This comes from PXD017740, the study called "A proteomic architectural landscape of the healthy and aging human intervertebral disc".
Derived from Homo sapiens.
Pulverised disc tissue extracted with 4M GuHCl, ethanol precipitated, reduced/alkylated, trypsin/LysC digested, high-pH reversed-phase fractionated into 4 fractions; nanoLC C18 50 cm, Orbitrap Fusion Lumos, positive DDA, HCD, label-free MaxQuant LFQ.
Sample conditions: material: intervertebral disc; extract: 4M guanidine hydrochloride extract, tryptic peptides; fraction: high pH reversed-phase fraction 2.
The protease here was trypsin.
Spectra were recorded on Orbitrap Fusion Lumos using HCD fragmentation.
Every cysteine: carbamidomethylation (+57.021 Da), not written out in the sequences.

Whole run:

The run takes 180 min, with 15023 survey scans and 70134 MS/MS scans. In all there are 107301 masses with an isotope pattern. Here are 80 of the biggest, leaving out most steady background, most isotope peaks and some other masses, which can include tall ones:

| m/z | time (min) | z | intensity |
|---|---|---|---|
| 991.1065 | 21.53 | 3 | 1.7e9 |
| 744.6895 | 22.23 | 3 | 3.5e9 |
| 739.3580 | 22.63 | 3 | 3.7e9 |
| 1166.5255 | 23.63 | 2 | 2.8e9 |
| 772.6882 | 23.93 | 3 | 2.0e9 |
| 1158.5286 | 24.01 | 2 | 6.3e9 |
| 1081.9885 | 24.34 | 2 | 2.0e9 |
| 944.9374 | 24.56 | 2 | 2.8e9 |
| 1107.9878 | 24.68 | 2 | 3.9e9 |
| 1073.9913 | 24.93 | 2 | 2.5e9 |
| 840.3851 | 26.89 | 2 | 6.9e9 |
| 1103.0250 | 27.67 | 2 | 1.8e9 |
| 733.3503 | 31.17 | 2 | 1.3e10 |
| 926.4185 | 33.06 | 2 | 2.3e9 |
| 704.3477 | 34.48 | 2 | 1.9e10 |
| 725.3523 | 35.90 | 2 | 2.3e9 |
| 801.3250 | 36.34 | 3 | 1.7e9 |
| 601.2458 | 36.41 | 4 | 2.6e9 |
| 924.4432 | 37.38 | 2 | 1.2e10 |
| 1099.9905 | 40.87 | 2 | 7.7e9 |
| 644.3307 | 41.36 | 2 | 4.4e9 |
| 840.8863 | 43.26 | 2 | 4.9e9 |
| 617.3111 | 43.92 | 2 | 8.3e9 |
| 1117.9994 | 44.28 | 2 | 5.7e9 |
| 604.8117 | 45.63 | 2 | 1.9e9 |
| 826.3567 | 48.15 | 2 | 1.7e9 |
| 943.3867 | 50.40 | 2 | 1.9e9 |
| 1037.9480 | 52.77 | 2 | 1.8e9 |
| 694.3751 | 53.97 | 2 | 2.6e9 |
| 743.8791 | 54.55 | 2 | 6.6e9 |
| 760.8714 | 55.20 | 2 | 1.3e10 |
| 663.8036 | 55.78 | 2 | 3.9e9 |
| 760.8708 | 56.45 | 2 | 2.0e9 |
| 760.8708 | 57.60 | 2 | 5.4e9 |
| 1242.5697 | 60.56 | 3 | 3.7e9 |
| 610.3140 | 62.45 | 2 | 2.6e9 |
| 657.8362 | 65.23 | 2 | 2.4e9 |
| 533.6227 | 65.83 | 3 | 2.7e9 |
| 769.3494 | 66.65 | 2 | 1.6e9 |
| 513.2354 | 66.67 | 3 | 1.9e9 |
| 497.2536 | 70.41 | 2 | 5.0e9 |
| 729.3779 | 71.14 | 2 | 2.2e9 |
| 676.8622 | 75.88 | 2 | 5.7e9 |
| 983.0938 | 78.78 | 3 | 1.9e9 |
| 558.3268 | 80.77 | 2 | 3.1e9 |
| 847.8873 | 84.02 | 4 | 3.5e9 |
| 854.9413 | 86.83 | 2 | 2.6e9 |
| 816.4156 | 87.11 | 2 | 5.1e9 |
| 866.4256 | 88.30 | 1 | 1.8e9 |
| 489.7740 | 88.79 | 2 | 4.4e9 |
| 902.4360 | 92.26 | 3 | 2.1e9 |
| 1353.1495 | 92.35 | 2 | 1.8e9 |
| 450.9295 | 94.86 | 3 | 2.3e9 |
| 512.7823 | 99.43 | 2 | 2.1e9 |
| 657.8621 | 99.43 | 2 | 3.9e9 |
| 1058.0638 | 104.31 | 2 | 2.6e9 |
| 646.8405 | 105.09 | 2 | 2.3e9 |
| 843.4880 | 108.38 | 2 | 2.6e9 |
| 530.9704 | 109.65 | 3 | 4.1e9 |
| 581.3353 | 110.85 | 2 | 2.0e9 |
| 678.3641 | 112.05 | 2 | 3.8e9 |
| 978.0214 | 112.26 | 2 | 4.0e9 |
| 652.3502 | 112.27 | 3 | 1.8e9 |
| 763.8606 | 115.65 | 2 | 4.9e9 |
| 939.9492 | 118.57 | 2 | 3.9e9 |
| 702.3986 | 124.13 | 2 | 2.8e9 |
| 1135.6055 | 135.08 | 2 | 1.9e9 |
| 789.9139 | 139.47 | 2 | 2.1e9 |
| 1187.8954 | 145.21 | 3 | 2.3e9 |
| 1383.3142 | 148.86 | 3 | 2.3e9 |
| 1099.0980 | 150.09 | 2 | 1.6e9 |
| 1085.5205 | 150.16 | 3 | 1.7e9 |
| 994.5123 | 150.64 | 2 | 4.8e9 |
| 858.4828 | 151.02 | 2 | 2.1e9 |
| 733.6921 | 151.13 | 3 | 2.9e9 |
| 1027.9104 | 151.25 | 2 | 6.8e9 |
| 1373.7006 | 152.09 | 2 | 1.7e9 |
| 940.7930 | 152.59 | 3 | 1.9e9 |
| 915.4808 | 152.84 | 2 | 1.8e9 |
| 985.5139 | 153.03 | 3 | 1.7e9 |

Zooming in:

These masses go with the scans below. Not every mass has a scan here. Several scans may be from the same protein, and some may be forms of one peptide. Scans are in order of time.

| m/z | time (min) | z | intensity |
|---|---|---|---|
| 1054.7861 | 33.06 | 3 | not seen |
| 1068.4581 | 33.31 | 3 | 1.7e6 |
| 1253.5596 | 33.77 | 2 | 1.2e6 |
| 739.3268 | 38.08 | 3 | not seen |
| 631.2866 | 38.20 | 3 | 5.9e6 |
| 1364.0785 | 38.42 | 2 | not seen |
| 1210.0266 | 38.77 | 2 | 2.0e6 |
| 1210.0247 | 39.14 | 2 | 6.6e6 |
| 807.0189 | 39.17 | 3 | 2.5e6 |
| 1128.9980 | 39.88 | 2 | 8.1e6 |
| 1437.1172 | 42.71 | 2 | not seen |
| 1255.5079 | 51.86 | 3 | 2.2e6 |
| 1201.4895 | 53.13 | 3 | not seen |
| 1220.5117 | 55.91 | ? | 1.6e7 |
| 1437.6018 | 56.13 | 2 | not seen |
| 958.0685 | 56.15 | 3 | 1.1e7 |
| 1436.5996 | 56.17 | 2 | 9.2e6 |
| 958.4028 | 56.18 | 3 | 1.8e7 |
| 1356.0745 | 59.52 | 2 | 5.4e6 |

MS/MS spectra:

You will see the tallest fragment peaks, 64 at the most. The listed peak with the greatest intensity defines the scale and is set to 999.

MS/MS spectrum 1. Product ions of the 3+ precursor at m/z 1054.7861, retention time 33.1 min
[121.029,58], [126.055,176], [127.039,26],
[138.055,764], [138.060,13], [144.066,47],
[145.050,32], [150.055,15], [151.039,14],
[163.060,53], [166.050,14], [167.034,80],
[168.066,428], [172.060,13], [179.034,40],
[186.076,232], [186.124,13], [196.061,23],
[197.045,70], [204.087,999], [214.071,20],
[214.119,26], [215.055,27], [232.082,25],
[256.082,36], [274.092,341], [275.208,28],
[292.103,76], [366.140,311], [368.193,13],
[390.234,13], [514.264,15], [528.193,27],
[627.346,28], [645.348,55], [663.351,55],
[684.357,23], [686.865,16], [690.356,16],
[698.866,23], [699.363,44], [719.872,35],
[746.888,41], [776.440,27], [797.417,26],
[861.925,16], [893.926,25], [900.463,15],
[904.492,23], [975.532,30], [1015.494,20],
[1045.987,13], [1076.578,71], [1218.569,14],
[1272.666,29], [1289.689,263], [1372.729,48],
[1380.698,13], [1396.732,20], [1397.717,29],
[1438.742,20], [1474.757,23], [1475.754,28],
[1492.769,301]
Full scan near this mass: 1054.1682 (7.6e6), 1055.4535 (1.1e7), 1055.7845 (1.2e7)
Best match: N[Glycan:HexNAc3Hex6NeuAc1]VTAQICIDKK
Probability: 90%
Alternative assignments: none close
Protein: Collagen alpha-1(VI) chain (COL6A1, P12109)
Identified fragments: 138.055: HexNAc fragment, 144.066: HexNAc fragment, 168.066: HexNAc-2H2O, 186.076: HexNAc-H2O, 186.124: a2, 204.087: HexNAc, 214.119: b2, 274.092: NeuAc-H2O, 275.208: y2, 292.103: NeuAc, 366.140: HexHexNAc, 368.193: b4-H2O, 390.234: y3, 514.264: b5, 528.193: Hex2HexNAc, 627.346: b6, 663.351: y5, 746.888: Y1²⁺, 776.440: y6, 900.463: b8, 904.492: y7, 975.532: y8, 1015.494: b9, 1076.578: y9, 1289.689: Y0, 1492.769: Y1

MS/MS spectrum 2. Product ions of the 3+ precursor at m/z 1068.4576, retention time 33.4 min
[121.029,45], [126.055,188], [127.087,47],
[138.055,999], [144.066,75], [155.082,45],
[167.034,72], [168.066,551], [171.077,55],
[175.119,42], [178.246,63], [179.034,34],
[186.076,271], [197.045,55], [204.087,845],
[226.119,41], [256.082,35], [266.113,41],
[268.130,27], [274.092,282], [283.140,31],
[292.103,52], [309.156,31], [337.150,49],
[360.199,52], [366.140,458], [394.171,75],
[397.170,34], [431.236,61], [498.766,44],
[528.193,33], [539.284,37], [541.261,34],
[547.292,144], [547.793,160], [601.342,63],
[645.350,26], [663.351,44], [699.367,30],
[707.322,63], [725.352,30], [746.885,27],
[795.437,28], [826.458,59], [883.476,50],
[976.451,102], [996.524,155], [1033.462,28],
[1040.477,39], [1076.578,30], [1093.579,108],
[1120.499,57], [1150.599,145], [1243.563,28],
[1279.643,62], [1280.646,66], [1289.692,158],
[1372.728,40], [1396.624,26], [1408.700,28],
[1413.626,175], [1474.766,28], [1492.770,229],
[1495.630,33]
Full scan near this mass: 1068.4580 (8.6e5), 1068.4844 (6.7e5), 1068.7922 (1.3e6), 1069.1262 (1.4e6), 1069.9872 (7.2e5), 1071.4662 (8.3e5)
Best match: N[Glycan:HexNAc4Hex5NeuAc1]VTAQICIDKK
Probability: 90%
Alternative assignments: none close
Protein: Collagen alpha-1(VI) chain (COL6A1, P12109)
Identified fragments: 138.055: HexNAc fragment, 144.066: HexNAc fragment, 168.066: HexNAc-2H2O, 186.076: HexNAc-H2O, 204.087: HexNAc, 274.092: NeuAc-H2O, 292.103: NeuAc, 366.140: HexHexNAc, 528.193: Hex2HexNAc, 645.350: y5-H2O, 663.351: y5, 746.885: Y1²⁺, 1076.578: y9, 1289.692: Y0, 1492.770: Y1

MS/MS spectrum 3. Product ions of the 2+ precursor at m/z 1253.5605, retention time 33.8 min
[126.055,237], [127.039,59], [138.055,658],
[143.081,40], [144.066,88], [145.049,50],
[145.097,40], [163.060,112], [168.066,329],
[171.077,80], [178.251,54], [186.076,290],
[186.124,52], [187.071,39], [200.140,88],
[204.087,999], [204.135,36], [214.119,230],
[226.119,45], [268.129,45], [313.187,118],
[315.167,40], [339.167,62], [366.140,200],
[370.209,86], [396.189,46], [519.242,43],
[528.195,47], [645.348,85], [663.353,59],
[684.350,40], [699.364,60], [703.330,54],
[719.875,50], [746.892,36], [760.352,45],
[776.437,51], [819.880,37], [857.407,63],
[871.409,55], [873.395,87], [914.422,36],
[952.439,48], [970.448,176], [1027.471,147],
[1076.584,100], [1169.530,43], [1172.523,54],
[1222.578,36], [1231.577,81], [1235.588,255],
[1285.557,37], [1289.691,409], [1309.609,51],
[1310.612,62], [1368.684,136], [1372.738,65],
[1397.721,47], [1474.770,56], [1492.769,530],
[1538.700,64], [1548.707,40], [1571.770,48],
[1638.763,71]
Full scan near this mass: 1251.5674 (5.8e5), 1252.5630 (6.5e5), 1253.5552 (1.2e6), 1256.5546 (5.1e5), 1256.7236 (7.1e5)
Best match: N[Glycan:HexNAc2Hex5]VTAQICIDKK
Probability: 90%
Alternative assignments: none close
Protein: Collagen alpha-1(VI) chain (COL6A1, P12109)
Identified fragments: 138.055: HexNAc fragment, 144.066: HexNAc fragment, 168.066: HexNAc-2H2O, 186.076: HexNAc-H2O, 186.124: a2, 204.087: HexNAc, 214.119: b2, 313.187: internal AQI, 315.167: b3, 366.140: HexHexNAc, 528.195: Hex2HexNAc, 645.348: y5-H2O, 663.353: y5, 746.892: Y1²⁺, 776.437: y6, 1076.584: y9, 1289.691: Y0, 1492.769: Y1

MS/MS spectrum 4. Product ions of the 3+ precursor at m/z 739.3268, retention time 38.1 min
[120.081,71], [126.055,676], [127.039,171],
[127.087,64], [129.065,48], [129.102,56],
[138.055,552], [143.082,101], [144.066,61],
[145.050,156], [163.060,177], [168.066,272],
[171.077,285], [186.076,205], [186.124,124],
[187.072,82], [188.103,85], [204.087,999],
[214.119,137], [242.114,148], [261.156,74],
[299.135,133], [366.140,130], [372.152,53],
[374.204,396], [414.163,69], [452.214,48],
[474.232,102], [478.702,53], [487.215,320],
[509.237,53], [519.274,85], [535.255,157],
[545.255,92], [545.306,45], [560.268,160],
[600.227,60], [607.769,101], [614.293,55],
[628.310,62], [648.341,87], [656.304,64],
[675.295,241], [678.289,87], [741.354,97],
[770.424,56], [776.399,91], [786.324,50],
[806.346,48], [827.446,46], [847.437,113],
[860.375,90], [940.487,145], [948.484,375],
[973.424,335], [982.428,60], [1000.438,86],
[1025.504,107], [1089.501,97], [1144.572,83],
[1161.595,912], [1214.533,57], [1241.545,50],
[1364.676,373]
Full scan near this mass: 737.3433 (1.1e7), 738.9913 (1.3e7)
Best match: N[Glycan:HexNAc2Hex4]VTAQICIDK
Probability: 90%
Alternative assignments: none close
Protein: Collagen alpha-1(VI) chain (COL6A1, P12109)
Identified fragments: 129.102: y1-H2O, 138.055: HexNAc fragment, 144.066: HexNAc fragment, 168.066: HexNAc-2H2O, 186.076: HexNAc-H2O, 186.124: a2, 204.087: HexNAc, 214.119: b2, 366.140: HexHexNAc, 535.255: y4, 648.341: y5, 776.399: y6, 847.437: y7, 948.484: y8, 1161.595: Y0, 1364.676: Y1

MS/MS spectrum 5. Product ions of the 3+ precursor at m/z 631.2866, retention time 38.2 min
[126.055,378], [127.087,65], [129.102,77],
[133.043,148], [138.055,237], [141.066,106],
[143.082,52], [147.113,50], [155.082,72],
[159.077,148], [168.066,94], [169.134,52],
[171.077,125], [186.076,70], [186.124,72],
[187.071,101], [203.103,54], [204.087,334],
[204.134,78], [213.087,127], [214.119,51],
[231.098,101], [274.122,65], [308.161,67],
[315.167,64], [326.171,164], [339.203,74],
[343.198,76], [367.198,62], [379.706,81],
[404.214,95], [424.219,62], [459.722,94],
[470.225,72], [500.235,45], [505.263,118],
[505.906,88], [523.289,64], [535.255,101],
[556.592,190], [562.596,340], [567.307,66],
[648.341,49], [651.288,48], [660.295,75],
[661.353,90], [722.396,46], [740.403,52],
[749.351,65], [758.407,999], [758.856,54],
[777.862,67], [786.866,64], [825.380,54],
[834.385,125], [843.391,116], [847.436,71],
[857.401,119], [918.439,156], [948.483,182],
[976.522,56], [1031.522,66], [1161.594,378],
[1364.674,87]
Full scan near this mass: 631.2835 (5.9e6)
Best match: N[Glycan:HexNAc2Hex2]VTAQICIDK
Probability: 90%
Alternative assignments: none close
Protein: Collagen alpha-1(VI) chain (COL6A1, P12109)
Identified fragments: 129.102: y1-H2O, 133.043: Imm-C(cam), 138.055: HexNAc fragment, 147.113: y1, 168.066: HexNAc-2H2O, 186.076: HexNAc-H2O, 186.124: a2, 204.087: HexNAc, 214.119: b2, 315.167: b3, 424.219: y7²⁺, 535.255: y4, 648.341: y5, 847.436: y7, 948.483: y8, 1161.594: Y0, 1364.674: Y1

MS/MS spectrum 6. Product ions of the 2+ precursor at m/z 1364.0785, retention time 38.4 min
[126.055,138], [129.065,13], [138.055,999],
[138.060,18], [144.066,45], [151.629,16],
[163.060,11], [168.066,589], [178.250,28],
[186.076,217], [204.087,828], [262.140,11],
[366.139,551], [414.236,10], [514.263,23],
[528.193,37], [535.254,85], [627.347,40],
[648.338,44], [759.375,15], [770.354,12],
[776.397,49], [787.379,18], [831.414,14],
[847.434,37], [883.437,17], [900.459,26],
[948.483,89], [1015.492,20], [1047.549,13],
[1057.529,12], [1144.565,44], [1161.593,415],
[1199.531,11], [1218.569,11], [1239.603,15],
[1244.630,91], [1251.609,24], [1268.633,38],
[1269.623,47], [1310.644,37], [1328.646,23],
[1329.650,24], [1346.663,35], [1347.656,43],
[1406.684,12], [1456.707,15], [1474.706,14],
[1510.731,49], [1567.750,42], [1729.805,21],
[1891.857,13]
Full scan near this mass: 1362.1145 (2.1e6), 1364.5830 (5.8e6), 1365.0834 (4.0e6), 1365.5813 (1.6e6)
Best match: N[Glycan:HexNAc3Hex5Fuc1]VTAQICIDK
Probability: 90%
Alternative assignments: none close
Protein: Collagen alpha-1(VI) chain (COL6A1, P12109)
Identified fragments: 138.055: HexNAc fragment, 144.066: HexNAc fragment, 168.066: HexNAc-2H2O, 186.076: HexNAc-H2O, 204.087: HexNAc, 262.140: y2, 366.139: HexHexNAc, 414.236: internal TAQI, 514.263: b5, 528.193: Hex2HexNAc, 535.254: y4, 627.347: b6, 648.338: y5, 759.375: y6-NH3, 770.354: b7-NH3, 776.397: y6, 787.379: b7, 847.434: y7, 883.437: b8-NH3, 900.459: b8, 948.483: y8, 1015.492: b9, 1047.549: y9, 1161.593: Y0, 1510.731: Y1+Fuc, 1567.750: Y2, 1729.805: Y3, 1891.857: Y4

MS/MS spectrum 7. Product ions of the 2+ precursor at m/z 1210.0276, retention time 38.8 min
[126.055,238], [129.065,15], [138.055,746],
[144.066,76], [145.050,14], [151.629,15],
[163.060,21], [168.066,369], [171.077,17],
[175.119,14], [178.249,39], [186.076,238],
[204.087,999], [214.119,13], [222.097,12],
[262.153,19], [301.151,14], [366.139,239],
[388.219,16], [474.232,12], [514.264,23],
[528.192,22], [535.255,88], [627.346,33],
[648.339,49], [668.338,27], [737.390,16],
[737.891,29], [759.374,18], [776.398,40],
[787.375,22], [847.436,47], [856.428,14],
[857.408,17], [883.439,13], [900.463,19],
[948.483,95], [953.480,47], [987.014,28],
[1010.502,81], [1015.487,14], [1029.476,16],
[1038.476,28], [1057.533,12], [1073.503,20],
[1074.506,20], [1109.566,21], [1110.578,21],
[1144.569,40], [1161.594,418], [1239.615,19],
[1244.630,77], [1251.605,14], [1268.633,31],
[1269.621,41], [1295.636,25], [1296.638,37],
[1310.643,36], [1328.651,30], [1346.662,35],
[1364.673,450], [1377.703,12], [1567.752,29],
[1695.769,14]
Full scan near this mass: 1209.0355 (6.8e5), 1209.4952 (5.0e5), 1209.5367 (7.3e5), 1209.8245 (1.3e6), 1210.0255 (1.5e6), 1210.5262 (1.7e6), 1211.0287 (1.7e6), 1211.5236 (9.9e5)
Best match: N[Glycan:HexNAc3Hex4]VTAQICIDK
Probability: 90%
Alternative assignments: none close
Protein: Collagen alpha-1(VI) chain (COL6A1, P12109)
Identified fragments: 138.055: HexNAc fragment, 144.066: HexNAc fragment, 168.066: HexNAc-2H2O, 186.076: HexNAc-H2O, 204.087: HexNAc, 214.119: b2, 301.151: internal TAQ, 366.139: HexHexNAc, 514.264: b5, 528.192: Hex2HexNAc, 535.255: y4, 627.346: b6, 648.339: y5, 759.374: y6-NH3, 776.398: y6, 787.375: b7, 847.436: y7, 883.439: b8-NH3, 900.463: b8, 948.483: y8, 1015.487: b9, 1161.594: Y0, 1364.673: Y1, 1567.752: Y2

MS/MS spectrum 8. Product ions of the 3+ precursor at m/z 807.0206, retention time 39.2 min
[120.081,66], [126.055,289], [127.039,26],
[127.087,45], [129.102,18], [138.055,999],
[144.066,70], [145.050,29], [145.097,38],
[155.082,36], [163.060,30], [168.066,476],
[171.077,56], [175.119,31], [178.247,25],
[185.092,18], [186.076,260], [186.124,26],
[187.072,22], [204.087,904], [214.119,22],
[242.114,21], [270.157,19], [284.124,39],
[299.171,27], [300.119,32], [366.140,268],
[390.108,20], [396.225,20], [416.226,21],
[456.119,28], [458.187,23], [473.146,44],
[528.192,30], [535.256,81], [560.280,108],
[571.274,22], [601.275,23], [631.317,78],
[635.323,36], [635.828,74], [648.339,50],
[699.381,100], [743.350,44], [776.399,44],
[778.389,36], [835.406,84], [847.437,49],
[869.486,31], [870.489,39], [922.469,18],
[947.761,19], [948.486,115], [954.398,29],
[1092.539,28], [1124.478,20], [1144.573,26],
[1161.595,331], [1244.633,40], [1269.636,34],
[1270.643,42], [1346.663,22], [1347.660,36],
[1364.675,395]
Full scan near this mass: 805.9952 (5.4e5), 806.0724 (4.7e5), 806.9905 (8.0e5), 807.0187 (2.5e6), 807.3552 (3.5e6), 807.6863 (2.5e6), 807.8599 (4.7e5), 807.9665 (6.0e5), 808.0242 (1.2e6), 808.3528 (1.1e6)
Best match: N[Glycan:HexNAc3Hex4]VTAQICIDK
Probability: 90%
Alternative assignments: none close
Protein: Collagen alpha-1(VI) chain (COL6A1, P12109)
Identified fragments: 129.102: y1-H2O, 138.055: HexNAc fragment, 144.066: HexNAc fragment, 168.066: HexNAc-2H2O, 186.076: HexNAc-H2O, 186.124: a2, 204.087: HexNAc, 214.119: b2, 366.140: HexHexNAc, 528.192: Hex2HexNAc, 535.256: y4, 631.317: y5-NH3, 648.339: y5, 776.399: y6, 847.437: y7, 948.486: y8, 1161.595: Y0, 1364.675: Y1

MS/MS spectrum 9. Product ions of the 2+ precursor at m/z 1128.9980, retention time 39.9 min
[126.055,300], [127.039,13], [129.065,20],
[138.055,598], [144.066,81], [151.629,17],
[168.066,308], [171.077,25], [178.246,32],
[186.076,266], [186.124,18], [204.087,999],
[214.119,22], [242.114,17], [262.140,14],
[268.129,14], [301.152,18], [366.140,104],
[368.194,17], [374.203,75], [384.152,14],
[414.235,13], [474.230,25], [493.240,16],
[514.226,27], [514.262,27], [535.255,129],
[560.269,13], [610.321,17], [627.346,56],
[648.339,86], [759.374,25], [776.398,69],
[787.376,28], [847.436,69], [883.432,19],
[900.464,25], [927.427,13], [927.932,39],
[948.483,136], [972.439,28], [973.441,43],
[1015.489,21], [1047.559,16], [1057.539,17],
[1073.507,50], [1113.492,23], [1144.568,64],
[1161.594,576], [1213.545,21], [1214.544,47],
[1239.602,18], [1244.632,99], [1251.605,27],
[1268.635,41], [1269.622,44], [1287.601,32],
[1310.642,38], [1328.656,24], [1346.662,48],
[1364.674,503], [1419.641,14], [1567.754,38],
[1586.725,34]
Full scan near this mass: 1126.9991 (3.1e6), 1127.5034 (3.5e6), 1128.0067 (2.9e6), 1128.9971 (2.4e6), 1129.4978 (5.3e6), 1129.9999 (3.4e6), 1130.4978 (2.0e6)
Best match: N[Glycan:HexNAc3Hex3]VTAQICIDK
Probability: 90%
Alternative assignments: none close
Protein: Collagen alpha-1(VI) chain (COL6A1, P12109)
Identified fragments: 138.055: HexNAc fragment, 144.066: HexNAc fragment, 168.066: HexNAc-2H2O, 186.076: HexNAc-H2O, 186.124: a2, 204.087: HexNAc, 214.119: b2, 262.140: y2, 301.152: internal TAQ, 366.140: HexHexNAc, 368.194: b4-H2O, 414.235: internal TAQI, 514.262: b5, 535.255: y4, 610.321: b6-NH3, 627.346: b6, 648.339: y5, 759.374: y6-NH3, 776.398: y6, 787.376: b7, 847.436: y7, 883.432: b8-NH3, 900.464: b8, 948.483: y8, 1015.489: b9, 1047.559: y9, 1161.594: Y0, 1364.674: Y1, 1567.754: Y2

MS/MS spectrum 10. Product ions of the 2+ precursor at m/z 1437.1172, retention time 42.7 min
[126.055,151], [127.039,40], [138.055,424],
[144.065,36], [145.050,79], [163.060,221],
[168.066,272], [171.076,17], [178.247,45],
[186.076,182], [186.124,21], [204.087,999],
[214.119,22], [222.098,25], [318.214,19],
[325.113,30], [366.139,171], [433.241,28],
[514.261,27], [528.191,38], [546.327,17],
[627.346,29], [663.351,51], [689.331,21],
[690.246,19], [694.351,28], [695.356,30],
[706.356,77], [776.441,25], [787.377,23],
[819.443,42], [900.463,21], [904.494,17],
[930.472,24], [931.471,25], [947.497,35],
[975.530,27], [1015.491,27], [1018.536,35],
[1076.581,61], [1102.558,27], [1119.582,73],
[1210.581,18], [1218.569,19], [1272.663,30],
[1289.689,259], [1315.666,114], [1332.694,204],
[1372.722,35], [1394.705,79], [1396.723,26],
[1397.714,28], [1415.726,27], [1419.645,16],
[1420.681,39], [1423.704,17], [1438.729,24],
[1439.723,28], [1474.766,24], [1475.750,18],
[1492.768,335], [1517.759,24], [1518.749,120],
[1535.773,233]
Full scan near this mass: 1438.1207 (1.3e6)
Best match: NVTAQICIDKK with an N-glycan of about 1582 Da, composition not settled, taking the precursor as the M+2 isotope peak
Probability: 90%
Alternative assignments: none close
Protein: Collagen alpha-1(VI) chain (COL6A1, P12109)
Identified fragments: 138.055: HexNAc fragment, 144.065: HexNAc fragment, 168.066: HexNAc-2H2O, 186.076: HexNAc-H2O, 186.124: a2, 204.087: HexNAc, 214.119: b2, 366.139: HexHexNAc, 514.261: b5, 528.191: Hex2HexNAc, 627.346: b6, 663.351: y5, 776.441: y6, 787.377: b7, 900.463: b8, 904.494: y7, 975.530: y8, 1015.491: b9, 1076.581: y9, 1289.689: Y0, 1492.768: Y1

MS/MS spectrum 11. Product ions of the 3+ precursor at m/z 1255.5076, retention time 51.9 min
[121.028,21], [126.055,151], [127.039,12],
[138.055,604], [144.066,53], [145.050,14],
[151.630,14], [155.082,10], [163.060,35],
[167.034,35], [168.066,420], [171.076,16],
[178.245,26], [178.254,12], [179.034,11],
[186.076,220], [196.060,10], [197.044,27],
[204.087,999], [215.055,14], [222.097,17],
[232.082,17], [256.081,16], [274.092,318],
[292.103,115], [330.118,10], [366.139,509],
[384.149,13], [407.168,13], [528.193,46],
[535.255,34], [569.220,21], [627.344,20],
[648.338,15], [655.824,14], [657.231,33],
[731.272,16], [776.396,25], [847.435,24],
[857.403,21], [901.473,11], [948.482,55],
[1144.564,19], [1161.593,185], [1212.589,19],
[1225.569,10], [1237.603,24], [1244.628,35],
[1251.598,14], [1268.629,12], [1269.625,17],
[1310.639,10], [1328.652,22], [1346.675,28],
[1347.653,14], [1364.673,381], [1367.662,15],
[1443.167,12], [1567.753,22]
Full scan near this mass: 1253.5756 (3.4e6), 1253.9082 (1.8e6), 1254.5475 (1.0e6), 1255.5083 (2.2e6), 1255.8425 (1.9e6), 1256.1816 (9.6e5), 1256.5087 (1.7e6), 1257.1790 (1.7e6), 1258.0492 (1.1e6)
Best match: N[Glycan:HexNAc5Hex8NeuAc1]VTAQICIDK
Probability: 90%
Alternative assignments: none close
Protein: Collagen alpha-1(VI) chain (COL6A1, P12109)
Identified fragments: 138.055: HexNAc fragment, 144.066: HexNAc fragment, 168.066: HexNAc-2H2O, 186.076: HexNAc-H2O, 204.087: HexNAc, 274.092: NeuAc-H2O, 292.103: NeuAc, 366.139: HexHexNAc, 528.193: Hex2HexNAc, 535.255: y4, 627.344: b6, 648.338: y5, 657.231: HexHexNAcNeuAc, 776.396: y6, 847.435: y7, 948.482: y8, 1161.593: Y0, 1364.673: Y1, 1567.753: Y2

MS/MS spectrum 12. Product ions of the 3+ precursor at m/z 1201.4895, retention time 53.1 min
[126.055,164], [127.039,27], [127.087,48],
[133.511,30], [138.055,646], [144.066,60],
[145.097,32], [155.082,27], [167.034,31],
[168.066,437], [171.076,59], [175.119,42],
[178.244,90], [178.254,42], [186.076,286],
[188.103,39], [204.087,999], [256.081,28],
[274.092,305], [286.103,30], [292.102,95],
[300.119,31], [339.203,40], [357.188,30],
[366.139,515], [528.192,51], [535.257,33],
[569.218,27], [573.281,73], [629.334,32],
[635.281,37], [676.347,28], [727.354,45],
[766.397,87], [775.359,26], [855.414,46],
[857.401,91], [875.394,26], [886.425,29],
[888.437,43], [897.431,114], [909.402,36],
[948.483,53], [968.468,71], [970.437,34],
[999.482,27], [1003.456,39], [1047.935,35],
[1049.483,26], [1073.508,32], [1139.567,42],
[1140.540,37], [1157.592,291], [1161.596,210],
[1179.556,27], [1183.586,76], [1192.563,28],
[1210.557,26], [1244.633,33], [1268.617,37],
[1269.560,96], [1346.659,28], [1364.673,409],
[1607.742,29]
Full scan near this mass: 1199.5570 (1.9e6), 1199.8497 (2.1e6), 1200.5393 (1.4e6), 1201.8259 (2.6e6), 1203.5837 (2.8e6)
Best match: N[Glycan:HexNAc5Hex7NeuAc1]VTAQICIDK
Probability: 90%
Alternative assignments: none close
Protein: Collagen alpha-1(VI) chain (COL6A1, P12109)
Identified fragments: 138.055: HexNAc fragment, 144.066: HexNAc fragment, 168.066: HexNAc-2H2O, 186.076: HexNAc-H2O, 204.087: HexNAc, 274.092: NeuAc-H2O, 292.102: NeuAc, 366.139: HexHexNAc, 528.192: Hex2HexNAc, 535.257: y4, 948.483: y8, 1161.596: Y0, 1364.673: Y1

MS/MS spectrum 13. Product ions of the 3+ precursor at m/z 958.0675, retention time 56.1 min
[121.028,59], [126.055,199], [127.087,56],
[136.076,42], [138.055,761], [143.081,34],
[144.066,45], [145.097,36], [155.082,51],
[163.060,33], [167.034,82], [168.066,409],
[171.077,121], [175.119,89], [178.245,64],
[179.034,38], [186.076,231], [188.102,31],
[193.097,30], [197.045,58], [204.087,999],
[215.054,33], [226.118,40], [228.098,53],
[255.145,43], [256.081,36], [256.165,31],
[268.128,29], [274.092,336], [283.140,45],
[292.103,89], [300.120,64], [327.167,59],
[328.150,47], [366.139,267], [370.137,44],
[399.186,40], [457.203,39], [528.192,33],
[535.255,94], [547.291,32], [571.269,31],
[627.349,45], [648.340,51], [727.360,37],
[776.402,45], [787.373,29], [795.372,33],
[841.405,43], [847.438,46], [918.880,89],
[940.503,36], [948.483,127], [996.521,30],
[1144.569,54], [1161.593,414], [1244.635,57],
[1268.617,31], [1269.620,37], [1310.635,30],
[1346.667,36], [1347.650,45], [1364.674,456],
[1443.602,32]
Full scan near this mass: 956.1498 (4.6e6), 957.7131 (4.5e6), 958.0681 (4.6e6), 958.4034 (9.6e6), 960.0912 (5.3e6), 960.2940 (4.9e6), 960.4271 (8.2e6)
Best match: N[Glycan:HexNAc3Hex5NeuAc1]VTAQICIDK
Probability: 90%
Alternative assignments: none close
Protein: Collagen alpha-1(VI) chain (COL6A1, P12109)
Identified fragments: 138.055: HexNAc fragment, 144.066: HexNAc fragment, 168.066: HexNAc-2H2O, 186.076: HexNAc-H2O, 204.087: HexNAc, 268.128: y4²⁺, 274.092: NeuAc-H2O, 292.103: NeuAc, 366.139: HexHexNAc, 528.192: Hex2HexNAc, 535.255: y4, 627.349: b6, 648.340: y5, 776.402: y6, 787.373: b7, 847.438: y7, 948.483: y8, 1161.593: Y0, 1364.674: Y1

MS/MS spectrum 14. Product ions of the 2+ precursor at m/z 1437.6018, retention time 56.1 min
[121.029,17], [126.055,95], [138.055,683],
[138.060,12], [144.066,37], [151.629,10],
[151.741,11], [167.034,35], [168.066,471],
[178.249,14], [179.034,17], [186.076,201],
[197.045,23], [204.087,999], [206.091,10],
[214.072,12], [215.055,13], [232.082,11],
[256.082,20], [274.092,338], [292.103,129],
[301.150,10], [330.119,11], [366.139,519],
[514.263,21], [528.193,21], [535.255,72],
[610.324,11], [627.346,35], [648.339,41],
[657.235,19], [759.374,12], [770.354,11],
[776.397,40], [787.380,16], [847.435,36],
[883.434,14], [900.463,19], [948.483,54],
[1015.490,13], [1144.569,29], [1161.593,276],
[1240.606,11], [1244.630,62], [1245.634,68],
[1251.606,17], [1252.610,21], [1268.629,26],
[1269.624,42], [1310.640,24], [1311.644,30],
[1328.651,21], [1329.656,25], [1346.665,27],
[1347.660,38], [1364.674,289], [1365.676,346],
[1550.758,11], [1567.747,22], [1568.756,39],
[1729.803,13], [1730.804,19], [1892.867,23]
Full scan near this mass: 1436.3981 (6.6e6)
Best match: N[Glycan:HexNAc3Hex5NeuAc1]VTAQICIDK picked at isotope +2
Probability: 90%
Alternative assignments: none close
Protein: Collagen alpha-1(VI) chain (COL6A1, P12109)
Identified fragments: 138.055: HexNAc fragment, 144.066: HexNAc fragment, 168.066: HexNAc-2H2O, 186.076: HexNAc-H2O, 204.087: HexNAc, 274.092: NeuAc-H2O, 292.103: NeuAc, 301.150: internal TAQ, 366.139: HexHexNAc, 514.263: b5, 528.193: Hex2HexNAc, 535.255: y4, 610.324: b6-NH3, 627.346: b6, 648.339: y5, 657.235: HexHexNAcNeuAc, 759.374: y6-NH3, 770.354: b7-NH3, 776.397: y6, 787.380: b7, 847.435: y7, 883.434: b8-NH3, 900.463: b8, 948.483: y8, 1015.490: b9, 1161.593: Y0, 1364.674: Y1, 1365.676: Y1 iso1, 1567.747: Y2, 1568.756: Y2 iso1, 1729.803: Y3, 1730.804: Y3 iso1

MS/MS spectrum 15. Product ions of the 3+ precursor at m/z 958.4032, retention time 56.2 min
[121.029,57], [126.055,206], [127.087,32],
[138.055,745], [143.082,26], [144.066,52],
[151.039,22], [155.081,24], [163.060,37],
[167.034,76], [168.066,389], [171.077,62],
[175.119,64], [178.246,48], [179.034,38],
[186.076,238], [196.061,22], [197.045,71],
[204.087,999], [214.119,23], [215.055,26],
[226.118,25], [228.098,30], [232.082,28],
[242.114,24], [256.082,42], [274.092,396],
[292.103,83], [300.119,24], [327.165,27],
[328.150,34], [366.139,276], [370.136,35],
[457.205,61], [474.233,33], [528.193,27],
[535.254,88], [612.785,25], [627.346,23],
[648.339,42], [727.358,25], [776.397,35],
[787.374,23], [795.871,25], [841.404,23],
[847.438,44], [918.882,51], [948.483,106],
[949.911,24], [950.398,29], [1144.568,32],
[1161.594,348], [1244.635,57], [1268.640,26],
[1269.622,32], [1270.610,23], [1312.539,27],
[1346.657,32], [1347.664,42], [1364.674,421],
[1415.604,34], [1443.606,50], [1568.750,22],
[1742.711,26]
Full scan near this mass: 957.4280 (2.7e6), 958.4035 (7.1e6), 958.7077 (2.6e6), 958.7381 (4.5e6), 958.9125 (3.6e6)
Best match: N[Glycan:HexNAc3Hex5NeuAc1]VTAQICIDK picked at isotope +1
Probability: 90%
Alternative assignments: none close
Protein: Collagen alpha-1(VI) chain (COL6A1, P12109)
Identified fragments: 138.055: HexNAc fragment, 144.066: HexNAc fragment, 168.066: HexNAc-2H2O, 186.076: HexNAc-H2O, 204.087: HexNAc, 214.119: b2, 274.092: NeuAc-H2O, 292.103: NeuAc, 366.139: HexHexNAc, 528.193: Hex2HexNAc, 535.254: y4, 627.346: b6, 648.339: y5, 776.397: y6, 787.374: b7, 847.438: y7, 948.483: y8, 1161.594: Y0, 1364.674: Y1

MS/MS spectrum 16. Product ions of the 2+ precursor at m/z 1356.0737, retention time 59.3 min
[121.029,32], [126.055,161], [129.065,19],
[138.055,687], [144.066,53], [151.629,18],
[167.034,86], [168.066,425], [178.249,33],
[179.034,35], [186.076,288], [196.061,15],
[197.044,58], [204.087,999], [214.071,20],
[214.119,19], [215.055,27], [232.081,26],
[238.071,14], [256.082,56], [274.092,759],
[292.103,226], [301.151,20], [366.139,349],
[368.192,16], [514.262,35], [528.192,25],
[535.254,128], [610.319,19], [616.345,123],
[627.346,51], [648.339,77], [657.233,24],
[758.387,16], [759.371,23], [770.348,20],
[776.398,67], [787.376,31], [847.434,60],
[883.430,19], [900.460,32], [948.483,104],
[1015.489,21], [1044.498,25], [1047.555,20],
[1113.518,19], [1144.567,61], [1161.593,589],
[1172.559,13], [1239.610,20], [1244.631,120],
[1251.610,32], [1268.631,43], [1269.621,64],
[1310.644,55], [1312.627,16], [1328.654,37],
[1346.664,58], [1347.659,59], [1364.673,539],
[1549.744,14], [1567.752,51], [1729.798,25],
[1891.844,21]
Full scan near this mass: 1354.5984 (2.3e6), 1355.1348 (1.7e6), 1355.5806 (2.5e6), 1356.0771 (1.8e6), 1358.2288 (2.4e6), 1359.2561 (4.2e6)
Best match: N[Glycan:HexNAc3Hex4NeuAc1]VTAQICIDK picked at isotope +1
Probability: 90%
Alternative assignments: none close
Protein: Collagen alpha-1(VI) chain (COL6A1, P12109)
Identified fragments: 138.055: HexNAc fragment, 144.066: HexNAc fragment, 168.066: HexNAc-2H2O, 186.076: HexNAc-H2O, 204.087: HexNAc, 214.119: b2, 274.092: NeuAc-H2O, 292.103: NeuAc, 301.151: internal TAQ, 366.139: HexHexNAc, 368.192: b4-H2O, 514.262: b5, 528.192: Hex2HexNAc, 535.254: y4, 610.319: b6-NH3, 627.346: b6, 648.339: y5, 657.233: HexHexNAcNeuAc, 758.387: y6-H2O, 759.371: y6-NH3, 770.348: b7-NH3, 776.398: y6, 787.376: b7, 847.434: y7, 883.430: b8-NH3, 900.460: b8, 948.483: y8, 1015.489: b9, 1047.555: y9, 1161.593: Y0, 1364.673: Y1, 1567.752: Y2, 1729.798: Y3, 1891.844: Y4

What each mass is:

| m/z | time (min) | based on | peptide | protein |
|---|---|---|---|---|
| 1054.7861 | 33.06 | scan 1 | N[Glycan:HexNAc3Hex6NeuAc1]VTAQICIDKK | COL6A1 |
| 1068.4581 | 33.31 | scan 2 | N[Glycan:HexNAc4Hex5NeuAc1]VTAQICIDKK | COL6A1 |
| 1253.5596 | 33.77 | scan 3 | N[Glycan:HexNAc2Hex5]VTAQICIDKK | COL6A1 |
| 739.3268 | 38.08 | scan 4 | N[Glycan:HexNAc2Hex4]VTAQICIDK | COL6A1 |
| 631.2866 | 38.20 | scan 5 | N[Glycan:HexNAc2Hex2]VTAQICIDK | COL6A1 |
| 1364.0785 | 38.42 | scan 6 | N[Glycan:HexNAc3Hex5Fuc1]VTAQICIDK | COL6A1 |
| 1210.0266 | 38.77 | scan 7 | N[Glycan:HexNAc3Hex4]VTAQICIDK | COL6A1 |
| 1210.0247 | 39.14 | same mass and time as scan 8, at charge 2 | N[Glycan:HexNAc3Hex4]VTAQICIDK | COL6A1 |
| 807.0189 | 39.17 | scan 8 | N[Glycan:HexNAc3Hex4]VTAQICIDK | COL6A1 |
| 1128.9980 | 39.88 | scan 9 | N[Glycan:HexNAc3Hex3]VTAQICIDK | COL6A1 |
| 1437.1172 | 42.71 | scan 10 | NVTAQICIDKK plus an N-glycan near 1582 Da; its composition is open, taking the precursor as the M+2 isotope peak | COL6A1 |
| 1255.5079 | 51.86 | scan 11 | N[Glycan:HexNAc5Hex8NeuAc1]VTAQICIDK | COL6A1 |
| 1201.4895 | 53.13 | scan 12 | N[Glycan:HexNAc5Hex7NeuAc1]VTAQICIDK | COL6A1 |
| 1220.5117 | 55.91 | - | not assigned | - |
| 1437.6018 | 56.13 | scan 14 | N[Glycan:HexNAc3Hex5NeuAc1]VTAQICIDK picked at isotope +2 | COL6A1 |
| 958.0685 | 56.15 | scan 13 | N[Glycan:HexNAc3Hex5NeuAc1]VTAQICIDK | COL6A1 |
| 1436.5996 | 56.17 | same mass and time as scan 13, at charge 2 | N[Glycan:HexNAc3Hex5NeuAc1]VTAQICIDK | COL6A1 |
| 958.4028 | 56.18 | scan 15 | N[Glycan:HexNAc3Hex5NeuAc1]VTAQICIDK picked at isotope +1 | COL6A1 |
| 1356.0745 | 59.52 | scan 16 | N[Glycan:HexNAc3Hex4NeuAc1]VTAQICIDK picked at isotope +1 | COL6A1 |

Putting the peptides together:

- Scans 1, 2, 3, 4, 5, 6, 7, 8, 9, 10, 11, 12, 13, 14, 15 and 16: 2 peptides of Collagen alpha-1(VI) chain (COL6A1, P12109). These scans cover residues 804-814 of its 1028 residues.